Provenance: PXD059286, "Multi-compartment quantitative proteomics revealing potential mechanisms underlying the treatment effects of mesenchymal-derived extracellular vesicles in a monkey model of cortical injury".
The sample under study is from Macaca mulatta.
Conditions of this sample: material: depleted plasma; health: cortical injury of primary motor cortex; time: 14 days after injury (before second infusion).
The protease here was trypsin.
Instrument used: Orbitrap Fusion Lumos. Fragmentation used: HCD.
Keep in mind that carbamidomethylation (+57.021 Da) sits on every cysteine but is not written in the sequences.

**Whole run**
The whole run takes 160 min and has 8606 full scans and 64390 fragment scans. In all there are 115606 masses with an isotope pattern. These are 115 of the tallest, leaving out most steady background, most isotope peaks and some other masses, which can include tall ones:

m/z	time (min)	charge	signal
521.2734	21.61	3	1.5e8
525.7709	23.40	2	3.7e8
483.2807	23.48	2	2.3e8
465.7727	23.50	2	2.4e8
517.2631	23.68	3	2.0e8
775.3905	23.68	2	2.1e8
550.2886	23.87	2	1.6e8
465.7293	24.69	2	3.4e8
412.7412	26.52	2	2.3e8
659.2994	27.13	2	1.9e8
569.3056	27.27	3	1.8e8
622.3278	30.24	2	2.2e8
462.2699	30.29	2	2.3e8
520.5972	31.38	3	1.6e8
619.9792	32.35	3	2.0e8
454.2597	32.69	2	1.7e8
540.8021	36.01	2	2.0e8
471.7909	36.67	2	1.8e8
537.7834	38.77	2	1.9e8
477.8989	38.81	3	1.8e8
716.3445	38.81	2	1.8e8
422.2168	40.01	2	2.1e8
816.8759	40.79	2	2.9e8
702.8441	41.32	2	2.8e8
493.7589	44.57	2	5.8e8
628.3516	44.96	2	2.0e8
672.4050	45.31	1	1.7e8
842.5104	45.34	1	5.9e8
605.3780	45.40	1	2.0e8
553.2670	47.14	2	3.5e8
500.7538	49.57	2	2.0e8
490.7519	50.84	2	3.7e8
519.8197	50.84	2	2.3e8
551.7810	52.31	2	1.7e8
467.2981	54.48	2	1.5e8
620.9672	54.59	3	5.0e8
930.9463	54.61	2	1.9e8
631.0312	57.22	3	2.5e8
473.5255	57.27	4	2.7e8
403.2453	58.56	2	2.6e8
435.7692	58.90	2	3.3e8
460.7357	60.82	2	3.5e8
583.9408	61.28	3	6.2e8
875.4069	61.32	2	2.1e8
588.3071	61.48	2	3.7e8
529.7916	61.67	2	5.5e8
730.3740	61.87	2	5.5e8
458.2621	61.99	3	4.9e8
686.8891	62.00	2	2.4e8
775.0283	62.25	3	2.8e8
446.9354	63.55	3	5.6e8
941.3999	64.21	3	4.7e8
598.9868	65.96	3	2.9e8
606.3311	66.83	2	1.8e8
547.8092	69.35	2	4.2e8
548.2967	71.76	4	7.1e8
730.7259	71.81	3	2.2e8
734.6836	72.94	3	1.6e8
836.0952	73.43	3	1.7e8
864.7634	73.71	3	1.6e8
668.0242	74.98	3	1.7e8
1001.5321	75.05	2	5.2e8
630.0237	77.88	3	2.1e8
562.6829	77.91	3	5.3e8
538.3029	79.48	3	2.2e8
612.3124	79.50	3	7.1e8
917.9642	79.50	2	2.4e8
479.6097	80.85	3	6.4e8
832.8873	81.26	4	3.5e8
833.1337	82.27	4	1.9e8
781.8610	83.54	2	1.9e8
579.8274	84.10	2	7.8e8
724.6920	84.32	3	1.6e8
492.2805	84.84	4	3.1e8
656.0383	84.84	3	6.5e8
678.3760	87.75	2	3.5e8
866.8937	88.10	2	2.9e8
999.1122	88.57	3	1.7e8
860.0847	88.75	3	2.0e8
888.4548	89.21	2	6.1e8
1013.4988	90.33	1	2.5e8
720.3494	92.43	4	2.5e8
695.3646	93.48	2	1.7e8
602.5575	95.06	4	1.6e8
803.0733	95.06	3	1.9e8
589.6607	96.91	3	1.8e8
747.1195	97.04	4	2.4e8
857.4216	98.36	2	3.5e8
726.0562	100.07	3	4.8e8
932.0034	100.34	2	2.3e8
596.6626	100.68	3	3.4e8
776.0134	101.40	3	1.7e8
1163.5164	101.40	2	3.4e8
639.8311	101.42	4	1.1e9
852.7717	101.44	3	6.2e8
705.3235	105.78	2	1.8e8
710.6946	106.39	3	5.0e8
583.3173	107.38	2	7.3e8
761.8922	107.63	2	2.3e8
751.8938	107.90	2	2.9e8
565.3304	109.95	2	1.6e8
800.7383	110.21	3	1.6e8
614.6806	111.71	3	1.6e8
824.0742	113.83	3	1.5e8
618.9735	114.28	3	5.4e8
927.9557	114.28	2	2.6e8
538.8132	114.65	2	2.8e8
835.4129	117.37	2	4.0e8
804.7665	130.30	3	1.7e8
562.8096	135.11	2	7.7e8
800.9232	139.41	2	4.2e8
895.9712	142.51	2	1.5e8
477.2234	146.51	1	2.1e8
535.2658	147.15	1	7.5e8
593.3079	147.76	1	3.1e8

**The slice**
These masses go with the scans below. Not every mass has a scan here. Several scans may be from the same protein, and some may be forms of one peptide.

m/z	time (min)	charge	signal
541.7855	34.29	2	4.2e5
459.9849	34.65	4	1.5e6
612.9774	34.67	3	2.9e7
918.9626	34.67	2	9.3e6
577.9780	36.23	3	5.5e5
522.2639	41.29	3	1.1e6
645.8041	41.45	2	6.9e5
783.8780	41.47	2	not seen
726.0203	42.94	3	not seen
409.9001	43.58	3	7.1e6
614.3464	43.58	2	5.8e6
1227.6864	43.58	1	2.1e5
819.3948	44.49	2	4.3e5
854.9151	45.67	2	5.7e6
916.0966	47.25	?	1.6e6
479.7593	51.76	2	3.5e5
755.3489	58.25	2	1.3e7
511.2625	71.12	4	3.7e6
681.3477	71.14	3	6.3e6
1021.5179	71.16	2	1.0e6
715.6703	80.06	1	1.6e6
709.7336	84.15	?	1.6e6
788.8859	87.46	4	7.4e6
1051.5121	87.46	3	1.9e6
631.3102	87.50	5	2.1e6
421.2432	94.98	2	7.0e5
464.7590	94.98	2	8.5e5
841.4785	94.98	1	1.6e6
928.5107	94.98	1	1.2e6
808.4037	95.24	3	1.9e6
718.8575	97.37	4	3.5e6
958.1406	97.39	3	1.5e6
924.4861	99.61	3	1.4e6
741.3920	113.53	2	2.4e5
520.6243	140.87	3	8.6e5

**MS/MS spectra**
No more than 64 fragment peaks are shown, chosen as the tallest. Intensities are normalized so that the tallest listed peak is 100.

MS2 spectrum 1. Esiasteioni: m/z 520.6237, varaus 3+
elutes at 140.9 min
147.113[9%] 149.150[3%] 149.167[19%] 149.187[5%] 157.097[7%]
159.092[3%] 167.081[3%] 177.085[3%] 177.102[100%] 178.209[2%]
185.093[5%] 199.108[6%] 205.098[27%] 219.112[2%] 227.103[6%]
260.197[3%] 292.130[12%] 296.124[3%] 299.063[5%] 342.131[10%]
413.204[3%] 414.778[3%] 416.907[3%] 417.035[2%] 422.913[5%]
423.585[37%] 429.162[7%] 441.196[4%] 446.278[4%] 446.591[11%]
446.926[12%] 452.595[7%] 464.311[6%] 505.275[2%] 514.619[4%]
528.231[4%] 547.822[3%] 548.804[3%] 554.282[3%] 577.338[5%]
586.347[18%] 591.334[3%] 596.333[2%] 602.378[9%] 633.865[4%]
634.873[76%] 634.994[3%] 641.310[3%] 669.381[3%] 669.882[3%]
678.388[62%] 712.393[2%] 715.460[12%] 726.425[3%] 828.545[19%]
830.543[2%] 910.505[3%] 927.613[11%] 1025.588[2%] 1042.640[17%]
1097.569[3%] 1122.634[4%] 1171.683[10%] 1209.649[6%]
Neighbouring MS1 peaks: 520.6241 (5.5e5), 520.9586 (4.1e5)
Best match: GFSPEDVLIRWLK (0.99)
Protein: IGHA*22 (IGHA, A0AA48P8J6)
Annotation:
- y1, 147.113
- internal-SP-28, 157.097
- immonium W, 159.092
- internal-SP-18, 167.081
- a2, 177.102
- internal-SP, 185.093
- internal-PE-28, 199.108
- b2, 205.098
- internal-PE, 227.103
- y2, 260.197
- b3, 292.130
- internal-PED, 342.131
- y6^2+, 414.778
- y10^3+, 423.585
- internal-SPED, 429.162
- internal-PEDV, 441.196
- y3, 446.278
- y11^3+, 452.595
- y7^2+, 464.311
- prec-18^3+, 514.619
- internal-PEDVL, 554.282
- y9-18^2+, 577.338
- y9^2+, 586.347
- y4, 602.378
- y10^2+, 634.873
- y11-18^2+, 669.381
- y11-18^2+ 13C, 669.882
- y11^2+, 678.388
- y5, 715.460
- y6, 828.545
- y7, 927.613
- y8, 1042.640
- b10-17, 1097.569
- y9, 1171.683

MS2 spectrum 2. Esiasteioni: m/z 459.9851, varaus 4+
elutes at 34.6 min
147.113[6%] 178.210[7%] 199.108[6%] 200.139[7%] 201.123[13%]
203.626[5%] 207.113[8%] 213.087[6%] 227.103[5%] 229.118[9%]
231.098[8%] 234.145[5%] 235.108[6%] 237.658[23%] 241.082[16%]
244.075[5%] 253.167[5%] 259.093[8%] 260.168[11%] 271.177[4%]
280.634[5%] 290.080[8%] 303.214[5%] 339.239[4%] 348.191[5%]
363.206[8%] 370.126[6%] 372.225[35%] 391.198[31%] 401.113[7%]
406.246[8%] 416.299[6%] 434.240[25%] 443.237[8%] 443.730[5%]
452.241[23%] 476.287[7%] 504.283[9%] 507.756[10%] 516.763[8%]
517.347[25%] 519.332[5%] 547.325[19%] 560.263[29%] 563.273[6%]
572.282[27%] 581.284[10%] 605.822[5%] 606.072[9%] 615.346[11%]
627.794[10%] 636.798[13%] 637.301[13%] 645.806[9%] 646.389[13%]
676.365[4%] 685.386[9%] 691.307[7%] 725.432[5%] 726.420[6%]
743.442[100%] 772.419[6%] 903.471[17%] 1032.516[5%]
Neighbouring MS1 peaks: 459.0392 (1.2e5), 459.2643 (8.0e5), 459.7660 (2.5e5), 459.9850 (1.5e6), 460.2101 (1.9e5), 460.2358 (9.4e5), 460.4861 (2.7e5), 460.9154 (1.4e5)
Best match: AKAYLEEECPETLRK (0.99)
Protein: Zinc-alpha-2-glycoprotein (AZGP1, F6YWS9)
Annotation:
- y1, 147.113
- internal-PE-28, 199.108
- b2, 200.139
- internal-AY-28, 207.113
- internal-ET-18, 213.087
- internal-PE, 227.103
- internal-ET, 231.098
- internal-AY, 235.108
- internal-EE-18, 241.082
- b3-18, 253.167
- internal-EE, 259.093
- b3, 271.177
- internal-EC, 290.080
- y2, 303.214
- internal-AYL, 348.191
- internal-KAY, 363.206
- y6^2+, 372.225
- a4, 406.246
- y3, 416.299
- b4, 434.240
- y7-18^2+, 443.237
- y7-17^2+, 443.730
- y7^2+, 452.241
- internal-KAYL, 476.287
- y8-18^2+, 507.756
- y8^2+, 516.763
- y4, 517.347
- a5, 519.332
- b5, 547.325
- y9-18^2+, 572.282
- y9^2+, 581.284
- y10-18^2+, 636.798
- y10-18^2+ 13C, 637.301
- y10^2+, 645.806
- y5, 646.389
- b6, 676.365
- y6-18, 725.432
- y6-17, 726.420
- y6, 743.442
- y7, 903.471
- y8, 1032.516

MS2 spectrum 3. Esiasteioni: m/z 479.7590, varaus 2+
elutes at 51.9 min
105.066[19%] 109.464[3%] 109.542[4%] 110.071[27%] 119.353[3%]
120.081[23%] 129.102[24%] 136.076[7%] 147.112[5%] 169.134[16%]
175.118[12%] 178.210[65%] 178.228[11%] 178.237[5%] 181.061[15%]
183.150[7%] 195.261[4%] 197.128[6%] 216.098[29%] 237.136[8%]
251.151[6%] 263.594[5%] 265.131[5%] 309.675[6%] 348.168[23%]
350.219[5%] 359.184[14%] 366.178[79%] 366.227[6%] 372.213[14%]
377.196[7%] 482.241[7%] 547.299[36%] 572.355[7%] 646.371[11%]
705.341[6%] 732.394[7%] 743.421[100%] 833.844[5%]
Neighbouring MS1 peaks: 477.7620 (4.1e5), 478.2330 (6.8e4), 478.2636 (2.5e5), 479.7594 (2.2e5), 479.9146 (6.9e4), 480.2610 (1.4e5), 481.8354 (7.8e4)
Best match: SQPVGLW[Oxidation]R (0.90)
Protein: Zinc-alpha-2-glycoprotein (AZGP1, F6YWS9)
Annotation:
- y1, 175.118
- b2, 216.098
- y2-18, 359.184
- y6^2+, 372.213
- y2, 377.196
- y4, 547.299
- y5, 646.371
- y6, 743.421

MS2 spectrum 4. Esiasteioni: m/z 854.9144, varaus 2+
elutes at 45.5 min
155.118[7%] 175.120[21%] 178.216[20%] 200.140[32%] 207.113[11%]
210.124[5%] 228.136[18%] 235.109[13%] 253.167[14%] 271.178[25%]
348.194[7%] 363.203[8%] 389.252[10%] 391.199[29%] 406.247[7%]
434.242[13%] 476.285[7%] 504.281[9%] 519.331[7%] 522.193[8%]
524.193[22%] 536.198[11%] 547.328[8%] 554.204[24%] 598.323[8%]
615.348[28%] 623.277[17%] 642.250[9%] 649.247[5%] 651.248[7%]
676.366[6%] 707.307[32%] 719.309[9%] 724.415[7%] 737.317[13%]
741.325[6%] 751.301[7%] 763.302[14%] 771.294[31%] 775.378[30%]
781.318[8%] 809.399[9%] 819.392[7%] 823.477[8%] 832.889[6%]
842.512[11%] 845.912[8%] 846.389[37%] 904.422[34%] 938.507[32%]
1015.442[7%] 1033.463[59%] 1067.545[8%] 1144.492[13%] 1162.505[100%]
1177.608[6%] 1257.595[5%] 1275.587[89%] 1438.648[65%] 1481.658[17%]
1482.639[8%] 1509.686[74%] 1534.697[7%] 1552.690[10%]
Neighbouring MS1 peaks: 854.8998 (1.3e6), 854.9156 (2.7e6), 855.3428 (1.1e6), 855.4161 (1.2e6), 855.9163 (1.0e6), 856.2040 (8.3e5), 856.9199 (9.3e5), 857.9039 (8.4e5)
Relative to scan 2, the neutral mass is about 128.10 Da lighter. Shared peaks include scan 2's b2, b3, b4, b5 and b6. Shifted by that mass: scan 2's y2 to 175.120 (y1 here), y4 to 389.252 (y3 here), y6 to 615.348 (y5 here), y7 to 775.378 (y6 here), y8 to 904.422 (y7 here).
Best match: AKAYLEEECPETLR (0.99)
Protein: Zinc-alpha-2-glycoprotein (AZGP1, F6YWS9)
Annotation:
- y1, 175.120
- b2, 200.140
- internal-AY-28, 207.113
- internal-AY, 235.109
- b3-18, 253.167
- b3, 271.178
- internal-AYL, 348.194
- internal-KAY, 363.203
- y3, 389.252
- a4, 406.247
- b4, 434.242
- internal-KAYL, 476.285
- a5, 519.331
- b5, 547.328
- y5-17, 598.323
- y5, 615.348
- b6, 676.366
- y6, 775.378
- y13^2+, 819.392
- prec-18^2+, 845.912
- y7, 904.422
- y8-18, 1015.442
- y8, 1033.463
- y9-18, 1144.492
- y9, 1162.505
- y10-18, 1257.595
- y10, 1275.587
- y11, 1438.648
- y12, 1509.686
- b13, 1534.697
Another precursor seems to contribute: RAPQTGIVDECCFR [z=2] - y4 642.250, b7 724.415, y5 771.294, b8 823.477, b9 938.507, b10 1067.545, y12 1481.658, y13 1552.690

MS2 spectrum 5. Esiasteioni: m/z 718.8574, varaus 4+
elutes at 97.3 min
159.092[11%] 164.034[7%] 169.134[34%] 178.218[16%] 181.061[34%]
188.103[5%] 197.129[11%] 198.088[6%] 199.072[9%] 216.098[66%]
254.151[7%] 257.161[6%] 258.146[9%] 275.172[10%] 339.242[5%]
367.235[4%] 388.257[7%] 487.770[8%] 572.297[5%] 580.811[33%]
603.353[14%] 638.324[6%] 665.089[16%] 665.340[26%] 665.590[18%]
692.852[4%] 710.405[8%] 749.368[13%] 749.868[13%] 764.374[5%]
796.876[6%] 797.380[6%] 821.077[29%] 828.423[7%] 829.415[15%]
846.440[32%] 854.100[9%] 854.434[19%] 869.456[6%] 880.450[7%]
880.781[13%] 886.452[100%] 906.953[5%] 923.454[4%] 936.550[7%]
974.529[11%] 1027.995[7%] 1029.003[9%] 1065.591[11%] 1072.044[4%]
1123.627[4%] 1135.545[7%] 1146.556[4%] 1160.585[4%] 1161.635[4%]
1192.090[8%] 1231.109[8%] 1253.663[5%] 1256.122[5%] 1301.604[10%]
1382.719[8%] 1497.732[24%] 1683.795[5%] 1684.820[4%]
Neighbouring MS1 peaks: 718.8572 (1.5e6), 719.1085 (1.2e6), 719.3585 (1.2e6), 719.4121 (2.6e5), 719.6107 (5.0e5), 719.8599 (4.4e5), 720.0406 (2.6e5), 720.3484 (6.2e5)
Best match: SQPVGLWRQVEGMEDWKQDSQLQK (0.99)
Protein: Zinc-alpha-2-glycoprotein (AZGP1, F6YWS9)
Annotation:
- immonium W, 159.092
- internal-PV-28, 169.134
- a2, 188.103
- internal-PV, 197.129
- b2-18, 198.088
- b2-17, 199.072
- b2, 216.098
- internal-PVG, 254.151
- y2-18, 257.161
- y2-17, 258.146
- y2, 275.172
- internal-PVGL, 367.235
- y3, 388.257
- y8^2+, 487.770
- y9-17^2+, 572.297
- y9^2+, 580.811
- y5, 603.353
- y10^2+, 638.324
- y22^4+, 665.089
- y22^4+ 13C, 665.340
- y22^4+ 13C2, 665.590
- y18^3+, 764.374
- y13^2+, 796.876
- y13^2+ 13C, 797.380
- y20^3+, 821.077
- y7-18, 828.423
- y7-17, 829.415
- y7, 846.440
- y21^3+, 854.100
- y21^3+ 13C, 854.434
- y22^3+, 886.452
- y8, 974.529
- b19^2+, 1135.545
- y20^2+, 1231.109

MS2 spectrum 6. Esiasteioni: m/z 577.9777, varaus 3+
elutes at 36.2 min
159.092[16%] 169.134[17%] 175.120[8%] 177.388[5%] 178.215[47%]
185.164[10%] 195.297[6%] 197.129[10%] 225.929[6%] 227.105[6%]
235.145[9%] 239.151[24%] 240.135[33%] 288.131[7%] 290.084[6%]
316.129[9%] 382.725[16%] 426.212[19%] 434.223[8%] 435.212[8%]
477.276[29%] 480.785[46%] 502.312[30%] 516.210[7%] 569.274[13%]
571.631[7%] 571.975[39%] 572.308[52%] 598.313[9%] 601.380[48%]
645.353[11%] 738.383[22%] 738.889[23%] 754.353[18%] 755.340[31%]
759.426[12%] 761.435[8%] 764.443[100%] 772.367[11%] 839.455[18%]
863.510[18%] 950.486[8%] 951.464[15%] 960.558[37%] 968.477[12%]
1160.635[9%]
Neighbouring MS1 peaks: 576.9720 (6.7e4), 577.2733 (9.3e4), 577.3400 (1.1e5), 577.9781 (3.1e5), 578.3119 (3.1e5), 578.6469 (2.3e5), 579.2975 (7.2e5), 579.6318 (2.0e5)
Best match: QKWEAEPVYVQRAK (0.99)
Protein: Zinc-alpha-2-glycoprotein (AZGP1, F6YWS9)
Annotation:
- immonium W, 159.092
- internal-PV-28, 169.134
- internal-PV, 197.129
- internal-EP, 227.105
- b2-18, 239.151
- b2-17, 240.135
- internal-WE, 316.129
- y6^2+, 382.725
- b3-17, 426.212
- b7^2+, 435.212
- y8^2+, 480.785
- y4, 502.312
- internal-WEAE, 516.210
- prec-18^3+, 571.975
- prec-17^3+, 572.308
- y5, 601.380
- y11^2+, 645.353
- y12^2+, 738.383
- y12^2+ 13C, 738.889
- b6-18, 754.353
- b6-17, 755.340
- y6, 764.443
- b6, 772.367
- y7, 863.510
- b8-18, 950.486
- b8-17, 951.464
- y8, 960.558
- b8, 968.477
- y10, 1160.635

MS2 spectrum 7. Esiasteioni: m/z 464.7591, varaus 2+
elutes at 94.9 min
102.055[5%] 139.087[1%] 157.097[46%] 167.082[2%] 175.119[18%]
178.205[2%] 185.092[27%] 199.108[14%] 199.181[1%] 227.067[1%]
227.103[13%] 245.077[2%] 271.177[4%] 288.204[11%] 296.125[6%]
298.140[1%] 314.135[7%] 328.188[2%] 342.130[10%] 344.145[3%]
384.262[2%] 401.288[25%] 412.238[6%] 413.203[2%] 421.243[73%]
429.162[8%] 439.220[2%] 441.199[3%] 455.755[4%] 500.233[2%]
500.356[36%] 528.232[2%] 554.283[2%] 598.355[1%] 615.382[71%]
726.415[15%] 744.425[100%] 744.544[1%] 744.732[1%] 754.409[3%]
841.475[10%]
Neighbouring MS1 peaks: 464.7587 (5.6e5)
Best match: SPEDVLIR (0.99)
Protein: IGHA*22 (IGHA, A0AA48P8J6)
Annotation:
- immonium E, 102.055
- a2, 157.097
- b2-18, 167.082
- y1, 175.119
- b2, 185.092
- internal-PE-28, 199.108
- internal-ED-18, 227.067
- internal-PE, 227.103
- internal-ED, 245.077
- y2-17, 271.177
- y2, 288.204
- b3-18, 296.125
- b3, 314.135
- internal-DVL, 328.188
- internal-PED, 342.130
- internal-EDV, 344.145
- y3-17, 384.262
- y3, 401.288
- y7-18^2+, 412.238
- y7^2+, 421.243
- b4, 429.162
- internal-PEDV, 441.199
- prec-18^2+, 455.755
- a5, 500.233
- y4, 500.356
- b5, 528.232
- internal-PEDVL, 554.283
- y5-17, 598.355
- y5, 615.382
- y6-18, 726.415
- y6, 744.425
- y7, 841.475

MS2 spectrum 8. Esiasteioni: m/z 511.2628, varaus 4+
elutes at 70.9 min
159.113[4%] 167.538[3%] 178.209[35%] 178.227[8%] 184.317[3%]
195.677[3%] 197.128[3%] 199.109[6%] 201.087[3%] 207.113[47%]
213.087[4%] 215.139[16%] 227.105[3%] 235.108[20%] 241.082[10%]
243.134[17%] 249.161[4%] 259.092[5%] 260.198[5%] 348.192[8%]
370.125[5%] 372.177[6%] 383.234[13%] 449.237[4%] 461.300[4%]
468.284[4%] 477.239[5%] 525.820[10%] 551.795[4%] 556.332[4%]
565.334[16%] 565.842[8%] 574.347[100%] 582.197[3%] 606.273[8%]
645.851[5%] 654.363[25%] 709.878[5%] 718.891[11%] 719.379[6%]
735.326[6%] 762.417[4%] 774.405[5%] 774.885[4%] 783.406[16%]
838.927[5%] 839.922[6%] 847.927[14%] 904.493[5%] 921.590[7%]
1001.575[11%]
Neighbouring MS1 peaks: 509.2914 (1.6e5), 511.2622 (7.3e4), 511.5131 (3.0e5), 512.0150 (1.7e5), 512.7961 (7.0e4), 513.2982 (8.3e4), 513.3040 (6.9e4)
Best match: AYLEEECPETLRKYLK (0.99)
Protein: Zinc-alpha-2-glycoprotein (AZGP1, F6YWS9)
Annotation:
- internal-TL-18, 197.128
- internal-PE-28, 199.109
- a2, 207.113
- internal-TL, 215.139
- internal-PE, 227.105
- b2, 235.108
- internal-EE-18, 241.082
- internal-LE, 243.134
- internal-EE, 259.092
- y2, 260.198
- b3, 348.192
- internal-LEE, 372.177
- y9^3+, 383.234
- y7^2+, 461.300
- b4, 477.239
- y8^2+, 525.820
- y9^2+, 574.347
- b5, 606.273
- y10-17^2+, 645.851
- y10^2+, 654.363
- y11-18^2+, 709.878
- y11^2+, 718.891
- b6, 735.326
- y12-18^2+, 774.405
- y12-17^2+, 774.885
- y12^2+, 783.406
- y13-18^2+, 838.927
- y13^2+, 847.927
- y7, 921.590

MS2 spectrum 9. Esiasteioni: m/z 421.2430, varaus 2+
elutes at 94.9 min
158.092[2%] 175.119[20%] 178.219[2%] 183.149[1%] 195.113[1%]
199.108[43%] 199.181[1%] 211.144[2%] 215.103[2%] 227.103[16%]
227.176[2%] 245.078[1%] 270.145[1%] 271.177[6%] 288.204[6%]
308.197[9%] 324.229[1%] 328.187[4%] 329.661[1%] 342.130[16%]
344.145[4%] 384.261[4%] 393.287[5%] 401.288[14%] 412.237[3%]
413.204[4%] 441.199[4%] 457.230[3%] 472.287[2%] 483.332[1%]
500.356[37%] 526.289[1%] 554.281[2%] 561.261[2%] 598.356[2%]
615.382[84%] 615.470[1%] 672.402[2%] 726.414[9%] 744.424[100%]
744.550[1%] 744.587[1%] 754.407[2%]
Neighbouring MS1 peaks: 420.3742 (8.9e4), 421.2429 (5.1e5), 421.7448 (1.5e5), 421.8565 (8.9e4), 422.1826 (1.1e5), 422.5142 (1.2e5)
Against scan 7, the neutral mass is about 87.03 Da lighter. The two peak together, so the shorter may have broken off the longer in the ion source. The peaks in common include scan 7's y1, y2, y3, y4, y5 and y6. Moved by the same mass: that scan's b3 to 227.103 (b2 here), b4 to 342.130 (b3 here), b5 to 441.199 (b4 here).
Best match: PEDVLIR (0.99)
Protein: IGHA*22 (IGHA, A0AA48P8J6)
Annotation:
- y1-17, 158.092
- y1, 175.119
- a2, 199.108
- internal-LI-28, 199.181
- internal-DV, 215.103
- b2, 227.103
- internal-LI, 227.176
- internal-ED, 245.078
- y2-17, 271.177
- y2, 288.204
- y5^2+, 308.197
- internal-DVL, 328.187
- b3, 342.130
- internal-EDV, 344.145
- y3-17, 384.261
- y3, 401.288
- prec-18^2+, 412.237
- a4, 413.204
- b4, 441.199
- internal-EDVL, 457.230
- y4-17, 483.332
- y4, 500.356
- a5, 526.289
- b5, 554.281
- y5-17, 598.356
- y5, 615.382
- y6-18, 726.414
- y6, 744.424

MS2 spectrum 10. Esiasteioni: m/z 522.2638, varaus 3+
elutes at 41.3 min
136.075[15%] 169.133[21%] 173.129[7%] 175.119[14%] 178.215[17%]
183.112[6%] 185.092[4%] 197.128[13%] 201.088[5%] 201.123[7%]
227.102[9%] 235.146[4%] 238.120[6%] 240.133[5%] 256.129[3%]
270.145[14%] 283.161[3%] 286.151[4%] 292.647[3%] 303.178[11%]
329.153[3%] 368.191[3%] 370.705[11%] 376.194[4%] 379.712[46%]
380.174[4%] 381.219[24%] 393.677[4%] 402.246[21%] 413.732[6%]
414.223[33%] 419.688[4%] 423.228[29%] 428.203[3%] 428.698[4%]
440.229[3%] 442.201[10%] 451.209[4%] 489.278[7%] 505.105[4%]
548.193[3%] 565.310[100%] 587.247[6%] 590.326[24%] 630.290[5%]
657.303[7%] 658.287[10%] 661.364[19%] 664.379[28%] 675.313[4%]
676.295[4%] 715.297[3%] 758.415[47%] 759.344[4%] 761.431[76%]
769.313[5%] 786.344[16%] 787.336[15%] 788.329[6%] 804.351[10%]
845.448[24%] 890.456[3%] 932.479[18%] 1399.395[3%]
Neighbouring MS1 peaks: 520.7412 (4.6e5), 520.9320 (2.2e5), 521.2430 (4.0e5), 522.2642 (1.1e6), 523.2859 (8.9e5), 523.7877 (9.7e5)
Best match: QKW[Dioxidation]EAEPVYVQR (0.90)
Protein: Zinc-alpha-2-glycoprotein (AZGP1, F6YWS9)
Annotation:
- immonium Y, 136.075
- internal-PV-28, 169.133
- y1, 175.119
- internal-PV, 197.128
- internal-EA, 201.088
- internal-EP, 227.102
- b3^2+, 238.120
- b2-17, 240.133
- y4^2+, 283.161
- y2-17, 286.151
- y2, 303.178
- b5-18^2+, 329.153
- y6^2+, 381.219
- b6-18^2+, 393.677
- y3, 402.246
- b7-18^2+, 442.201
- b7^2+, 451.209
- y4, 565.310
- b4-17, 587.247
- b5-18, 657.303
- b5-17, 658.287
- y5, 664.379
- b5, 675.313
- y6, 761.431
- b6-18, 786.344
- b6-17, 787.336
- b6, 804.351

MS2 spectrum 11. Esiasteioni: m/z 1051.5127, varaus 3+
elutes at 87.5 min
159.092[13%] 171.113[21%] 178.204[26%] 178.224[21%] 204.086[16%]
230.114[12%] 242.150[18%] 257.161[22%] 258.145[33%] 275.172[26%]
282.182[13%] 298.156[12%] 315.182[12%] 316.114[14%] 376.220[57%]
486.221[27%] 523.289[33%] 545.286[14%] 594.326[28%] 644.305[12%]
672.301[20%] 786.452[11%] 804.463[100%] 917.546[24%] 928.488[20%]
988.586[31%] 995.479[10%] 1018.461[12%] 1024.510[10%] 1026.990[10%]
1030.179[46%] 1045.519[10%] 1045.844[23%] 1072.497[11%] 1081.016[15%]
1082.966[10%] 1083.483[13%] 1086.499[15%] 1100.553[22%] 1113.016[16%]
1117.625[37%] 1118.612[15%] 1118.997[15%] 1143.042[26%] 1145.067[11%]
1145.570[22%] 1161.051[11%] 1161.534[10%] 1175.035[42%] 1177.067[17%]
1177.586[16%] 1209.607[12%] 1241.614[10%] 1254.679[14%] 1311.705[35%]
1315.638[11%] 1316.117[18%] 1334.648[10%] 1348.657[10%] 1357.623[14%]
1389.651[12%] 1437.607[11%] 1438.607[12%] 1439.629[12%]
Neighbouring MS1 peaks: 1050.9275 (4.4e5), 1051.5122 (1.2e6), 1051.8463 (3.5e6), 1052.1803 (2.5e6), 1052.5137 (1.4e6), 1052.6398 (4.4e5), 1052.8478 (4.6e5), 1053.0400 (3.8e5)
Best match: VAAEDWKKGDTFSCM[Oxidation]VGHEALPLAFTQK (0.99)
Protein: IGHA*22 (IGHA, A0AA48P8J6)
Annotation:
- immonium W, 159.092
- b2, 171.113
- internal-TQ, 230.114
- b3, 242.150
- y2-18, 257.161
- y2-17, 258.145
- y2, 275.172
- internal-ALP, 282.182
- internal-WK, 315.182
- internal-AED, 316.114
- y3, 376.220
- b5, 486.221
- y4, 523.289
- y5, 594.326
- a6, 644.305
- b6, 672.301
- y7-18, 786.452
- y7, 804.463
- y8, 917.546
- b8, 928.488
- y9, 988.586
- b18^2+, 1018.461
- y18^2+, 1026.990
- prec-64^3+, 1030.179
- prec-18^3+, 1045.519
- prec-17^3+, 1045.844
- b19^2+, 1082.966
- b10, 1100.553
- y20^2+, 1113.016
- y10, 1117.625
- y21-64^2+, 1145.067
- y21-64^2+ 13C, 1145.570
- b21^2+, 1175.035
- y21^2+, 1177.067
- y11, 1254.679
- y12, 1311.705
- b24^2+, 1315.638
- b12, 1348.657

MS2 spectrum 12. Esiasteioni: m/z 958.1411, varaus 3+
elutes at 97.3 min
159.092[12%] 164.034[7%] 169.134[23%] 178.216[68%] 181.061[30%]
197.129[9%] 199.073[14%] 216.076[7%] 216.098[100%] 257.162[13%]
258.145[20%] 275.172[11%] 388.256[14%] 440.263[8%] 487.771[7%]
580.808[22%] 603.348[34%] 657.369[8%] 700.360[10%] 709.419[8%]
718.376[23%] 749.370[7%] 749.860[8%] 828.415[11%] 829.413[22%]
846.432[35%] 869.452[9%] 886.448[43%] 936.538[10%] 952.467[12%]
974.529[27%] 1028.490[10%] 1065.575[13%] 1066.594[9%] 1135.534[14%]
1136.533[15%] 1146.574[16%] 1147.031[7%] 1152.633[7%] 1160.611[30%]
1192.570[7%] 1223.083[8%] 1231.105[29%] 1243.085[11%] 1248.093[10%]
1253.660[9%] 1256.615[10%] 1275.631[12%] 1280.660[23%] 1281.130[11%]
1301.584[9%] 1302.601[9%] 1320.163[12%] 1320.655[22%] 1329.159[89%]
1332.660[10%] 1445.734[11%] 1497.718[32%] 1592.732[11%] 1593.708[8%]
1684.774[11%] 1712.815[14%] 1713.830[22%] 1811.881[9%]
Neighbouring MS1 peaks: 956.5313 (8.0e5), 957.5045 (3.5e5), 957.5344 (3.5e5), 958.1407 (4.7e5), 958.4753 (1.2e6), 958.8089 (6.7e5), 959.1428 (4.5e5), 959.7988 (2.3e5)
The same neutral mass as scan 5, in a different charge state and at about the same time. The peaks in common include that scan's y3, y5, y7, y8, y8^2+, y9^2+, y20^2+ and y22^3+.
Best match: SQPVGLWRQVEGMEDWKQDSQLQK (0.90)
Protein: Zinc-alpha-2-glycoprotein (AZGP1, F6YWS9)
Annotation:
- immonium W, 159.092
- internal-PV-28, 169.134
- internal-PV, 197.129
- b2-17, 199.073
- b2, 216.098
- y2-18, 257.162
- y2-17, 258.145
- y2, 275.172
- y3, 388.256
- y8^2+, 487.771
- y9^2+, 580.808
- y5, 603.348
- y6-18, 700.360
- internal-PVGLWR, 709.419
- y6, 718.376
- y7-18, 828.415
- y7-17, 829.413
- y7, 846.432
- y22^3+, 886.448
- prec-17^3+, 952.467
- y8, 974.529
- b19^2+, 1135.534
- y9, 1160.611
- y20^2+, 1231.105
- b21^2+, 1243.085
- y10, 1275.631
- y22-18^2+, 1320.163
- y22-18^2+ 13C, 1320.655
- y22^2+, 1329.159
- y13, 1592.732
- b15, 1712.815
- b15 13C, 1713.830

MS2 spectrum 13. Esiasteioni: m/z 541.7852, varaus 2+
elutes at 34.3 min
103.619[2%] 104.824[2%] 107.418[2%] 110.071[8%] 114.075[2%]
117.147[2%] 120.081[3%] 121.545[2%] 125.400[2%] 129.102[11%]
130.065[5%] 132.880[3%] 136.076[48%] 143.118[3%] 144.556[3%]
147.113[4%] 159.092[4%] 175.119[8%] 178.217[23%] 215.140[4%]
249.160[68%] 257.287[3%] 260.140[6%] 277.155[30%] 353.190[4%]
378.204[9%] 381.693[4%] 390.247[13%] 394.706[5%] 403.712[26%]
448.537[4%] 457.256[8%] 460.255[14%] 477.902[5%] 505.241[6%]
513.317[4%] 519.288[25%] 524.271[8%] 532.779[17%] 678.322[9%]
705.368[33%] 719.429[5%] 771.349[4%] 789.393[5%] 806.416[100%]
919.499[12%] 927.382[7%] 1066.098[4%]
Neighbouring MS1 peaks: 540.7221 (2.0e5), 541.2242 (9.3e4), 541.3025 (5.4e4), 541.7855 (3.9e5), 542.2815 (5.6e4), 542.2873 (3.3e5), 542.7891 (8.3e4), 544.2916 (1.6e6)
Best match: YLTWESRK (0.99)
Protein: IGHA*22 (IGHA, A0AA48P8J6)
Annotation:
- y1-18, 129.102
- immonium Y, 136.076
- y1, 147.113
- immonium W, 159.092
- internal-LT, 215.140
- a2, 249.160
- b2, 277.155
- y5^2+, 353.190
- b3, 378.204
- y3, 390.247
- y6-18^2+, 394.706
- y6^2+, 403.712
- y7^2+, 460.255
- y4, 519.288
- prec-18^2+, 532.779
- y5, 705.368
- y6-17, 789.393
- y6, 806.416
- y7, 919.499

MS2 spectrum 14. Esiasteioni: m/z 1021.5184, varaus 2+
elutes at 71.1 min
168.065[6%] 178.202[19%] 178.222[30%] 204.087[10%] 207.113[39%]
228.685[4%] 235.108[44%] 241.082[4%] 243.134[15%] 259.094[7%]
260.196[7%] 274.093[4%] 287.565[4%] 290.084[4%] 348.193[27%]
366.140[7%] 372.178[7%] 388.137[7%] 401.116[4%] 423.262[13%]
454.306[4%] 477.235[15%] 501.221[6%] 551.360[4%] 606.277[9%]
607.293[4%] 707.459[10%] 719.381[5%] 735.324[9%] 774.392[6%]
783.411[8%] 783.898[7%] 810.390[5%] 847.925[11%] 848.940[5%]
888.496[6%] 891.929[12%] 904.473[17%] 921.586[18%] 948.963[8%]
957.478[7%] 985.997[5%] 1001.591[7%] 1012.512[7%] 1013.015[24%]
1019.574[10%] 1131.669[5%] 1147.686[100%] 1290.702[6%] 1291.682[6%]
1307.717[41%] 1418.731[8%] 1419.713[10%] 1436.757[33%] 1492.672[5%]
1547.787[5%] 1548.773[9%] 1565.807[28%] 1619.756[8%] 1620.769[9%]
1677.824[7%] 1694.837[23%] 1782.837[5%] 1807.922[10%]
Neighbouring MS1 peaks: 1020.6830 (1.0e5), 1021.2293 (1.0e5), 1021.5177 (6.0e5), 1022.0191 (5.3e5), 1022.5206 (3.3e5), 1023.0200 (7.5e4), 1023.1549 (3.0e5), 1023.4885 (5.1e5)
The same neutral mass as scan 8, in a different charge state and at about the same time. Recurring here: that scan's b3, b4, b5, b6, y2, y7, y12^2+ and y13^2+.
Best match: AYLEEECPETLRKYLK (0.99)
Protein: Zinc-alpha-2-glycoprotein (AZGP1, F6YWS9)
Annotation:
- a2, 207.113
- b2, 235.108
- internal-EE-18, 241.082
- internal-LE, 243.134
- internal-EE, 259.094
- y2, 260.196
- b3, 348.193
- internal-LEE, 372.178
- internal-EEE, 388.137
- y3, 423.262
- b4, 477.235
- internal-LEEE, 501.221
- y4, 551.360
- b5, 606.277
- y5, 707.459
- b6, 735.324
- y12-18^2+, 774.392
- y12^2+, 783.411
- b13^2+, 810.390
- y13^2+, 847.925
- b14^2+, 891.929
- y14^2+, 904.473
- y7, 921.586
- y15^2+, 985.997
- prec-18^2+, 1012.512
- prec-17^2+, 1013.015
- y9, 1147.686
- y10-17, 1290.702
- y10, 1307.717
- y11-18, 1418.731
- y11-17, 1419.713
- y11, 1436.757
- y12-18, 1547.787
- y12-17, 1548.773
- y12, 1565.807
- b13, 1619.756
- b13 13C, 1620.769
- y13-17, 1677.824
- y13, 1694.837
- b14, 1782.837
- y14, 1807.922

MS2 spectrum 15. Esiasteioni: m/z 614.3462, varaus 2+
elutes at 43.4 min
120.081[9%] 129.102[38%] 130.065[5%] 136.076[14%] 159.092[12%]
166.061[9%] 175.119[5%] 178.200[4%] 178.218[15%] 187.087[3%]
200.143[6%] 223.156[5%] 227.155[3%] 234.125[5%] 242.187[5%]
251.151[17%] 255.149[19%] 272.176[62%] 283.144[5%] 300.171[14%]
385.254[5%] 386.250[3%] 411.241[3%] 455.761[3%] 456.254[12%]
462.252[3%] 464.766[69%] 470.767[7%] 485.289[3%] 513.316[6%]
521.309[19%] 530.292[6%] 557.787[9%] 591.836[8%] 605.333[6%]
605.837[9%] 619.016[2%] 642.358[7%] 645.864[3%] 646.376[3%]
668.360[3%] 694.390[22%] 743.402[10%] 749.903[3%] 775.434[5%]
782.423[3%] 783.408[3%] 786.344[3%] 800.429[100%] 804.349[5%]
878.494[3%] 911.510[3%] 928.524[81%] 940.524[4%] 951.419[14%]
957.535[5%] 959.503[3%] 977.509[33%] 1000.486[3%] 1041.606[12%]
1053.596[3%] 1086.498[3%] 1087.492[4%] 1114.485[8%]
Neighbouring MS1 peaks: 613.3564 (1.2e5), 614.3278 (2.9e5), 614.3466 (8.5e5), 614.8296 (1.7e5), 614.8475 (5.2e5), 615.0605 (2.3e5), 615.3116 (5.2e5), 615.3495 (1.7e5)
Best match: WLKGTEQLPR (0.99)
Protein: IGHA*22 (IGHA, A0AA48P8J6)
Annotation:
- immonium W, 159.092
- y1, 175.119
- internal-LK, 242.187
- y2-17, 255.149
- y2, 272.176
- b2, 300.171
- y3, 385.254
- b3-17, 411.241
- y8-18^2+, 455.761
- y8-17^2+, 456.254
- y8^2+, 464.766
- b4, 485.289
- y4, 513.316
- y9^2+, 521.309
- prec-17^2+, 605.837
- y5, 642.358
- y6, 743.402
- y7-18, 782.423
- y7-17, 783.408
- y7, 800.429
- y8, 928.524
- y9, 1041.606

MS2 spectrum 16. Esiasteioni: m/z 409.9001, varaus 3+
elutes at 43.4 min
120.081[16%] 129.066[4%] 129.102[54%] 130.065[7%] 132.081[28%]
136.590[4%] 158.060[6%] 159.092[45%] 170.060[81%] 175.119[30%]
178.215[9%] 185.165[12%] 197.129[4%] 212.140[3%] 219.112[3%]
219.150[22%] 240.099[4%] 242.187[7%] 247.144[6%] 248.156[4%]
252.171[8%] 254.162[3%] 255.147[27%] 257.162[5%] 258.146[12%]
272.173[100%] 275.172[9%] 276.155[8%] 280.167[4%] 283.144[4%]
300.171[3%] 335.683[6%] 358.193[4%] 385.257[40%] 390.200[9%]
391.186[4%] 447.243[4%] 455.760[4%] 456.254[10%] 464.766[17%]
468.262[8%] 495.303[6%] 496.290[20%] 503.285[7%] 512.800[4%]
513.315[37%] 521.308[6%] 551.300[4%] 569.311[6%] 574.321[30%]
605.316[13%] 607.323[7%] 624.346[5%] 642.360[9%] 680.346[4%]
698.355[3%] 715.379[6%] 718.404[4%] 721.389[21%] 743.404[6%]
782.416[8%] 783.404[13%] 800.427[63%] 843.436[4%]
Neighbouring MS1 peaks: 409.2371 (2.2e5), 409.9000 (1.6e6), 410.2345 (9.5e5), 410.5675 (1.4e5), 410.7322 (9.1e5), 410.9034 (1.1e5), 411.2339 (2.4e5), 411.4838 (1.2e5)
Same neutral mass as scan 15, at another charge and at about the same time. Recurring here: that scan's y2, y3, y4, y5, y6, y7, y8^2+ and y9^2+.
Best match: WLKGTEQLPR (0.99)
Protein: IGHA*22 (IGHA, A0AA48P8J6)
Annotation:
- y2^2+, 136.590
- immonium W, 159.092
- y1, 175.119
- internal-LK, 242.187
- y2-18, 254.162
- y2-17, 255.147
- y4^2+, 257.162
- y2, 272.173
- b2, 300.171
- b6^2+, 358.193
- y3, 385.257
- y8-18^2+, 455.760
- y8-17^2+, 456.254
- y8^2+, 464.766
- b4-17, 468.262
- y4-18, 495.303
- y4-17, 496.290
- y9-17^2+, 512.800
- y4, 513.315
- y9^2+, 521.308
- b5-17, 569.311
- y5-18, 624.346
- y5, 642.360
- b6-17, 698.355
- b6, 715.379
- y6, 743.404
- y7-18, 782.416
- y7-17, 783.404
- y7, 800.427
- b7, 843.436
Another precursor seems to contribute: VFALDQK [z=2] - b2 247.144, y2 275.172, y3 390.200, y4 503.285, y5 574.321, y6 721.389

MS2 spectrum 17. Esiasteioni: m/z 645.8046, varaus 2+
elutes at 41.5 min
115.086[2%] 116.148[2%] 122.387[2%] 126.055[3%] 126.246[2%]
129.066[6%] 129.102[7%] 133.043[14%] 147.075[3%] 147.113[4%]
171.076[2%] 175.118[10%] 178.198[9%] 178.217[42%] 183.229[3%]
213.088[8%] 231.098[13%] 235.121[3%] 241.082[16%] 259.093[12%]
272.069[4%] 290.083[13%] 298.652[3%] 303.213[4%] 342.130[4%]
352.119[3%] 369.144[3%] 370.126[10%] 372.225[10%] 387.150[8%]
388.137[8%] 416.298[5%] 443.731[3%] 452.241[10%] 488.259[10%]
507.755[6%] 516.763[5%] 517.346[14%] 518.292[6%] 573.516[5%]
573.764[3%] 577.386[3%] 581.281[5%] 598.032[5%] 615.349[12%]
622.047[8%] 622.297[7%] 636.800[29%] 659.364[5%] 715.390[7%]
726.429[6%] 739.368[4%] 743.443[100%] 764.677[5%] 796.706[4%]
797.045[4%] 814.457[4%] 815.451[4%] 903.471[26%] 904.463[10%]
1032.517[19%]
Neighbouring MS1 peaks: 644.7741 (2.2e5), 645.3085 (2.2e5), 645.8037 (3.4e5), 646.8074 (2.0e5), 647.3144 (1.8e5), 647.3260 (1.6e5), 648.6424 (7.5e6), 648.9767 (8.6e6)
Relative to scan 2, this peptide measures about 546.32 Da lighter. Shared peaks include that scan's y4, y6, y6^2+, y7, y7^2+, y8, y8^2+ and y9^2+.
Best match: EEECPETLRK (0.99)
Protein: Zinc-alpha-2-glycoprotein (AZGP1, F6YWS9)
Annotation:
- y1-18, 129.102
- immonium C(cam), 133.043
- y1, 147.113
- a2, 231.098
- b2-18, 241.082
- b2, 259.093
- internal-EC-18, 272.069
- internal-EC, 290.083
- y2, 303.213
- b3-18, 370.126
- y6^2+, 372.225
- b3, 388.137
- y3, 416.298
- y7-17^2+, 443.731
- y7^2+, 452.241
- y8-18^2+, 507.755
- y8^2+, 516.763
- y4, 517.346
- y9^2+, 581.281
- prec-18^2+, 636.800
- y6, 743.443
- y7, 903.471
- y8, 1032.517

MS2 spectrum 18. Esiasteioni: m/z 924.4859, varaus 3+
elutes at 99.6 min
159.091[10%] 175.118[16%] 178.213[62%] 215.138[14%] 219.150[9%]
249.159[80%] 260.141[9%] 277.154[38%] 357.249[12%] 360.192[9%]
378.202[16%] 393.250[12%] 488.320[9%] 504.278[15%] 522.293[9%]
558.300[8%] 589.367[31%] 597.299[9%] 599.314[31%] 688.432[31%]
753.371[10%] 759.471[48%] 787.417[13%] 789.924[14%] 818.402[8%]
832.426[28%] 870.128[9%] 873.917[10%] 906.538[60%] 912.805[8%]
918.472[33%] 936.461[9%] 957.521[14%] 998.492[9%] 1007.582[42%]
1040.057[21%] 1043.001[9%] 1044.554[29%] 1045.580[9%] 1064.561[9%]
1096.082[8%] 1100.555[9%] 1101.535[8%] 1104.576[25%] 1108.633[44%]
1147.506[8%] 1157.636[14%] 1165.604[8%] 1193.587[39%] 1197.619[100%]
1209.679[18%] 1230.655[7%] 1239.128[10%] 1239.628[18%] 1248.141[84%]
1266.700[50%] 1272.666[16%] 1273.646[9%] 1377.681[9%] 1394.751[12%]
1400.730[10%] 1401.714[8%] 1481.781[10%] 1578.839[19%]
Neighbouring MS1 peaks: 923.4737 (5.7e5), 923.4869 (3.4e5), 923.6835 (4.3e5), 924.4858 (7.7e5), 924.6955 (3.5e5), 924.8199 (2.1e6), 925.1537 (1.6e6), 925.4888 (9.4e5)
Compared with scan 13, this peptide measures about 1688.88 Da heavier. Recurring here: scan 13's b2 and b3. Moved by the same mass, divided by the ion's charge: that scan's y5^2+ to 1197.619 (y21^2+ here), y6^2+ to 1248.141 (y22^2+ here).
Best match: YLTWESRKEPSQGTTTFAVTSILR (0.99)
Protein: IGHA*22 (IGHA, A0AA48P8J6)
Annotation:
- immonium W, 159.091
- y1, 175.118
- internal-LT, 215.138
- a2, 249.159
- b2, 277.154
- b3-18, 360.192
- b3, 378.202
- y4, 488.320
- y5, 589.367
- b9^2+, 597.299
- y6, 688.432
- b12^2+, 753.371
- y7, 759.471
- y15^2+, 789.924
- y22^3+, 832.426
- y23^3+, 870.128
- b15-18^2+, 873.917
- y8, 906.538
- prec-18^3+, 918.472
- b7, 936.461
- y9, 1007.582
- y19^2+, 1040.057
- b8, 1064.561
- y20-17^2+, 1096.082
- y20^2+, 1104.576
- y10, 1108.633
- b9, 1193.587
- y21^2+, 1197.619
- y11, 1209.679
- y22-18^2+, 1239.128
- y22-17^2+, 1239.628
- y22^2+, 1248.141
- y12, 1266.700
- b11, 1377.681
- y13, 1394.751
- y14, 1481.781
- y15, 1578.839

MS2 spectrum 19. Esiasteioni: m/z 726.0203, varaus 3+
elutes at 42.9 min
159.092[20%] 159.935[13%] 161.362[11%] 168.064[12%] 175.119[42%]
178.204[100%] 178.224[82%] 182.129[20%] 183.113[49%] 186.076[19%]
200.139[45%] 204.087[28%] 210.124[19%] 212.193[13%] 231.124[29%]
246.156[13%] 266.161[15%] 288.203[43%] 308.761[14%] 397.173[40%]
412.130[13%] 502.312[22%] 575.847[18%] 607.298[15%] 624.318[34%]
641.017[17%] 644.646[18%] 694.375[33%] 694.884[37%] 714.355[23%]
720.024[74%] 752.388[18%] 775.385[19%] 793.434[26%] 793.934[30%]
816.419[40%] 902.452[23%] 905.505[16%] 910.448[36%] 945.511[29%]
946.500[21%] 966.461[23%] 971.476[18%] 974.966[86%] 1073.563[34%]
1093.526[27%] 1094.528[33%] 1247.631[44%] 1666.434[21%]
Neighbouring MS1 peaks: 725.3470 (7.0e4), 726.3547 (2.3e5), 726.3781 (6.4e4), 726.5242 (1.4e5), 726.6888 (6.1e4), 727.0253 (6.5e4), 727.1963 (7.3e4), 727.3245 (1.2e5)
Best match: QVEGMEDWKQDSQLQKAR (0.99)
Protein: Zinc-alpha-2-glycoprotein (AZGP1, F6YWS9)
Annotation:
- immonium W, 159.092
- y1, 175.119
- a2, 200.139
- b2-18, 210.124
- y2, 246.156
- b4-17, 397.173
- y4, 502.312
- y15^3+, 607.298
- y11^2+, 694.375
- prec-18^3+, 720.024
- y13^2+, 816.419
- y15^2+, 910.448
- y8, 945.511
- y16-17^2+, 966.461
- y16^2+, 974.966
- y9, 1073.563

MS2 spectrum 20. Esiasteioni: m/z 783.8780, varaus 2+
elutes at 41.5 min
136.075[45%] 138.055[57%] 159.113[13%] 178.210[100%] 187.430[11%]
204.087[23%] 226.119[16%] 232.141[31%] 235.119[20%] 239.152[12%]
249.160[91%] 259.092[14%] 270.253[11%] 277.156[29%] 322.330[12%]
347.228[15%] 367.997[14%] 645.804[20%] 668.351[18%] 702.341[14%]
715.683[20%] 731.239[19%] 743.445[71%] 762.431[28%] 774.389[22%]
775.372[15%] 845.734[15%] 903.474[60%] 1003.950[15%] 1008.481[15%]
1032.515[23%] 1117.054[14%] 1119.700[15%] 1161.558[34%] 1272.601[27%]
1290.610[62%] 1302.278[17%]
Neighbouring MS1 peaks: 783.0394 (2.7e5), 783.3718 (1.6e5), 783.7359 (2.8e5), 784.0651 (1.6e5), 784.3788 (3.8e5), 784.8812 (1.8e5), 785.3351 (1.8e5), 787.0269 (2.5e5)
Compared with scan 2, this peptide measures about 270.17 Da lighter. Recurring here: that scan's y6, y7, y8 and y10^2+. Shifted by that mass: that scan's b5 to 277.156 (b2 here).
Best match: YLEEECPETLRK (0.99)
Protein: Zinc-alpha-2-glycoprotein (AZGP1, F6YWS9)
Annotation:
- immonium Y, 136.075
- a2, 249.160
- internal-EE, 259.092
- b2, 277.156
- y10^2+, 645.804
- y11^2+, 702.341
- y6, 743.445
- prec-17^2+, 775.372
- y7, 903.474
- y8, 1032.515
- y9, 1161.558
- y10-18, 1272.601
- y10, 1290.610

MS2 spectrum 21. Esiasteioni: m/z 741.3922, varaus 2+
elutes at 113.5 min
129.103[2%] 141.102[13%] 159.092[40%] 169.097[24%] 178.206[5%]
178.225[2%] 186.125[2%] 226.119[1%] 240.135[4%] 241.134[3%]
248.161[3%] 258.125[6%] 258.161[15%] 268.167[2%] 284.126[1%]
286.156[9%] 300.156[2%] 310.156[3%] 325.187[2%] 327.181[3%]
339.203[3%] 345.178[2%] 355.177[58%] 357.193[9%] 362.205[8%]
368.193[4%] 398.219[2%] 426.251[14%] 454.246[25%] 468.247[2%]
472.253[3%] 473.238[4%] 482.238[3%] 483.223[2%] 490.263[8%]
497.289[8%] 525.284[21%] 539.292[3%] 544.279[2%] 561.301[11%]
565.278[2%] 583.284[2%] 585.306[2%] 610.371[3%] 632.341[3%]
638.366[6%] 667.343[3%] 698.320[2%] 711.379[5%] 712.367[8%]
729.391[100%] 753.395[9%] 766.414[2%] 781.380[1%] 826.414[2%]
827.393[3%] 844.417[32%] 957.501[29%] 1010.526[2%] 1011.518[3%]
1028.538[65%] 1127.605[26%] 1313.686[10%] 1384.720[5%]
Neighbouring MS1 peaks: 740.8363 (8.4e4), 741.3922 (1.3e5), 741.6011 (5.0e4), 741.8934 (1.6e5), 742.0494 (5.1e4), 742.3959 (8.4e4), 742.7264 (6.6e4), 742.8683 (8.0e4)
Best match: PAWVALDPAAQNTK (0.99)
Protein: Zinc-alpha-2-glycoprotein (AZGP1, F6YWS9)
Annotation:
- y1-18, 129.103
- a2, 141.102
- immonium W, 159.092
- b2, 169.097
- internal-PAA, 240.135
- y2, 248.161
- internal-AW, 258.125
- internal-WV-28, 258.161
- internal-DPA, 284.126
- internal-WV, 286.156
- internal-ALD, 300.156
- a3, 327.181
- y3-17, 345.178
- b3, 355.177
- internal-AWV, 357.193
- y3, 362.205
- internal-PAAQ, 368.193
- a4, 426.251
- b4, 454.246
- y4-18, 472.253
- y4-17, 473.238
- internal-PAAQN, 482.238
- y4, 490.263
- a5, 497.289
- b5, 525.284
- y5-17, 544.279
- y5, 561.301
- internal-PAAQNT, 583.284
- a6, 610.371
- y6, 632.341
- b6, 638.366
- y7-18, 711.379
- y7-17, 712.367
- y7, 729.391
- b7, 753.395
- y8-18, 826.414
- y8-17, 827.393
- y8, 844.417
- y9, 957.501
- y10-18, 1010.526
- y10-17, 1011.518
- y10, 1028.538
- y11, 1127.605
- y12, 1313.686
- y13, 1384.720

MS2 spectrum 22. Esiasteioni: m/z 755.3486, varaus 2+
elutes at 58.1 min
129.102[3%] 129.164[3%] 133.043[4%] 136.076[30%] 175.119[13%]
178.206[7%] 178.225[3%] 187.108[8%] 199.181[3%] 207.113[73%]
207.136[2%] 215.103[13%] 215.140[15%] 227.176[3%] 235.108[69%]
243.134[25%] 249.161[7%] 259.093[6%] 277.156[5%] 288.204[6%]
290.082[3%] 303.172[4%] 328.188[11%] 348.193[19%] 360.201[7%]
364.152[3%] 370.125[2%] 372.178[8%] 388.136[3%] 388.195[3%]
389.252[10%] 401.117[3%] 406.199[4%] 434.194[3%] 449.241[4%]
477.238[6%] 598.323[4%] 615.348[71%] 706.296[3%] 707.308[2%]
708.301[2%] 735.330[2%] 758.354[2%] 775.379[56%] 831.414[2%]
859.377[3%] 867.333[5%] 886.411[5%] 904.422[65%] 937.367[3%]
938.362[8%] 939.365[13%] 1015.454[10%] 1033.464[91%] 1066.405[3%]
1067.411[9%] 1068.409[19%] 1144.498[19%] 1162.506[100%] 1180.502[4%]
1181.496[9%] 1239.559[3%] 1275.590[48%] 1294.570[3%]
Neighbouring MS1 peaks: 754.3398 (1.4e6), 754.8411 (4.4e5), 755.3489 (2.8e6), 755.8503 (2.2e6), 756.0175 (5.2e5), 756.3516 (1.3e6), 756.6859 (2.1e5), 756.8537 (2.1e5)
Against scan 4, this peptide measures about 199.13 Da lighter. Recurring here: scan 4's y1, y3, y5, y6, y7, y8, y9 and y10. Shifted by that mass: that scan's b4 to 235.108 (b2 here), b5 to 348.193 (b3 here), b6 to 477.238 (b4 here).
Best match: AYLEEECPETLR (0.99)
Protein: Zinc-alpha-2-glycoprotein (AZGP1, F6YWS9)
Annotation:
- immonium C(cam), 133.043
- immonium Y, 136.076
- y1, 175.119
- a2, 207.113
- internal-TL, 215.140
- b2, 235.108
- internal-LE, 243.134
- internal-YL-28, 249.161
- internal-EE, 259.093
- internal-YL, 277.156
- y2, 288.204
- internal-EC, 290.082
- b3, 348.193
- internal-EEE-18, 370.125
- internal-LEE, 372.178
- internal-EEE, 388.136
- y6^2+, 388.195
- y3, 389.252
- internal-YLE, 406.199
- a4, 449.241
- b4, 477.238
- y5-17, 598.323
- y5, 615.348
- y6-17, 758.354
- y6, 775.379
- y7-18, 886.411
- y7, 904.422
- y8-18, 1015.454
- y8, 1033.464
- y9-18, 1144.498
- y9, 1162.506
- y10, 1275.590

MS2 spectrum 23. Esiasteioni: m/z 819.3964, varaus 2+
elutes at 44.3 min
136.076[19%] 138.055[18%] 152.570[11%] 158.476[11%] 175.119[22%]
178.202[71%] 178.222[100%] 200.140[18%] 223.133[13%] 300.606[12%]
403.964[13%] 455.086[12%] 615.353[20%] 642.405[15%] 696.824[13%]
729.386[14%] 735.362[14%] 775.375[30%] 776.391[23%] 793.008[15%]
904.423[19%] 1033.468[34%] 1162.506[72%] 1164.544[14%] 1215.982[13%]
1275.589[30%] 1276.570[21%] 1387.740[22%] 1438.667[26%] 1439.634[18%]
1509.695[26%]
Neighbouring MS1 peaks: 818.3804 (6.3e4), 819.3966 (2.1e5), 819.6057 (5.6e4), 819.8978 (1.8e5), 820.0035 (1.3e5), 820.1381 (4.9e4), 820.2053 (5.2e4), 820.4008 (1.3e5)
Relative to scan 4, this peptide measures about 71.04 Da lighter. Recurring here: scan 4's y5, y6, y7, y8, y9, y10, y11 and y12. Moved by the same mass: that scan's b3 to 200.140 (b2 here).
Best match: KAYLEEECPETLR (0.99)
Protein: Zinc-alpha-2-glycoprotein (AZGP1, F6YWS9)
Annotation:
- immonium Y, 136.076
- y1, 175.119
- b2, 200.140
- y5, 615.353
- y6, 775.375
- y7, 904.423
- y8, 1033.468
- y9, 1162.506
- y10, 1275.589
- y11, 1438.667
- y12, 1509.695

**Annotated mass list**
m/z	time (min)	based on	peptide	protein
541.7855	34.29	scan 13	YLTWESRK	IGHA
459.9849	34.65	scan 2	AKAYLEEECPETLRK	AZGP1
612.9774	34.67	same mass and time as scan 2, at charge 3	AKAYLEEECPETLRK	AZGP1
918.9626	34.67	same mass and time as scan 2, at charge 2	AKAYLEEECPETLRK	AZGP1
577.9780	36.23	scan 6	QKWEAEPVYVQRAK	AZGP1
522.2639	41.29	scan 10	QKW[Dioxidation]EAEPVYVQR	AZGP1
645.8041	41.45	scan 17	EEECPETLRK	AZGP1
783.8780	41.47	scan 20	YLEEECPETLRK	AZGP1
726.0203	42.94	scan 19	QVEGMEDWKQDSQLQKAR	AZGP1
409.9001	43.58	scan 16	WLKGTEQLPR	IGHA
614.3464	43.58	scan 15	WLKGTEQLPR	IGHA
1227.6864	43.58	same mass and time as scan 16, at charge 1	WLKGTEQLPR	IGHA
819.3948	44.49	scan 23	KAYLEEECPETLR	AZGP1
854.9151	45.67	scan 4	AKAYLEEECPETLR	AZGP1
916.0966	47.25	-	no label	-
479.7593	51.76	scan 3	SQPVGLW[Oxidation]R	AZGP1
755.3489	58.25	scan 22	AYLEEECPETLR	AZGP1
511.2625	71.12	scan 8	AYLEEECPETLRKYLK	AZGP1
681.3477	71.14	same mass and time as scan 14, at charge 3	AYLEEECPETLRKYLK	AZGP1
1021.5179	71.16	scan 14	AYLEEECPETLRKYLK	AZGP1
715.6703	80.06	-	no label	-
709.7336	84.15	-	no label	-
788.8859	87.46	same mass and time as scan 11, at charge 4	VAAEDWKKGDTFSCM[Oxidation]VGHEALPLAFTQK	IGHA
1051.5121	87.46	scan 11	VAAEDWKKGDTFSCM[Oxidation]VGHEALPLAFTQK	IGHA
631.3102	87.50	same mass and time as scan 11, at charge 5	VAAEDWKKGDTFSCM[Oxidation]VGHEALPLAFTQK	IGHA
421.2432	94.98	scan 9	PEDVLIR	IGHA
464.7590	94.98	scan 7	SPEDVLIR	IGHA
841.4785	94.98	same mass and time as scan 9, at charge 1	PEDVLIR	IGHA
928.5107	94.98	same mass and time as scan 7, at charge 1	SPEDVLIR	IGHA
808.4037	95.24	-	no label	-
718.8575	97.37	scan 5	SQPVGLWRQVEGMEDWKQDSQLQK	AZGP1
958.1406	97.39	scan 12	SQPVGLWRQVEGMEDWKQDSQLQK	AZGP1
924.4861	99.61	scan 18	YLTWESRKEPSQGTTTFAVTSILR	IGHA
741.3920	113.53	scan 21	PAWVALDPAAQNTK	AZGP1
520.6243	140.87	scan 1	GFSPEDVLIRWLK	IGHA

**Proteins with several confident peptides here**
- Scans 1, 7, 9, 11, 13, 15, 16 and 18: 7 peptides of IGHA*22 (IGHA, A0AA48P8J6). These scans cover residues 242-261 and 264-315 of its 341 residues.
- Scans 2, 3, 4, 5, 6, 8, 10, 12, 14, 17, 19, 20, 21, 22 and 23: 13 peptides of Zinc-alpha-2-glycoprotein (AZGP1, F6YWS9). These scans cover residues 68-93 and 152-195 of its 322 residues.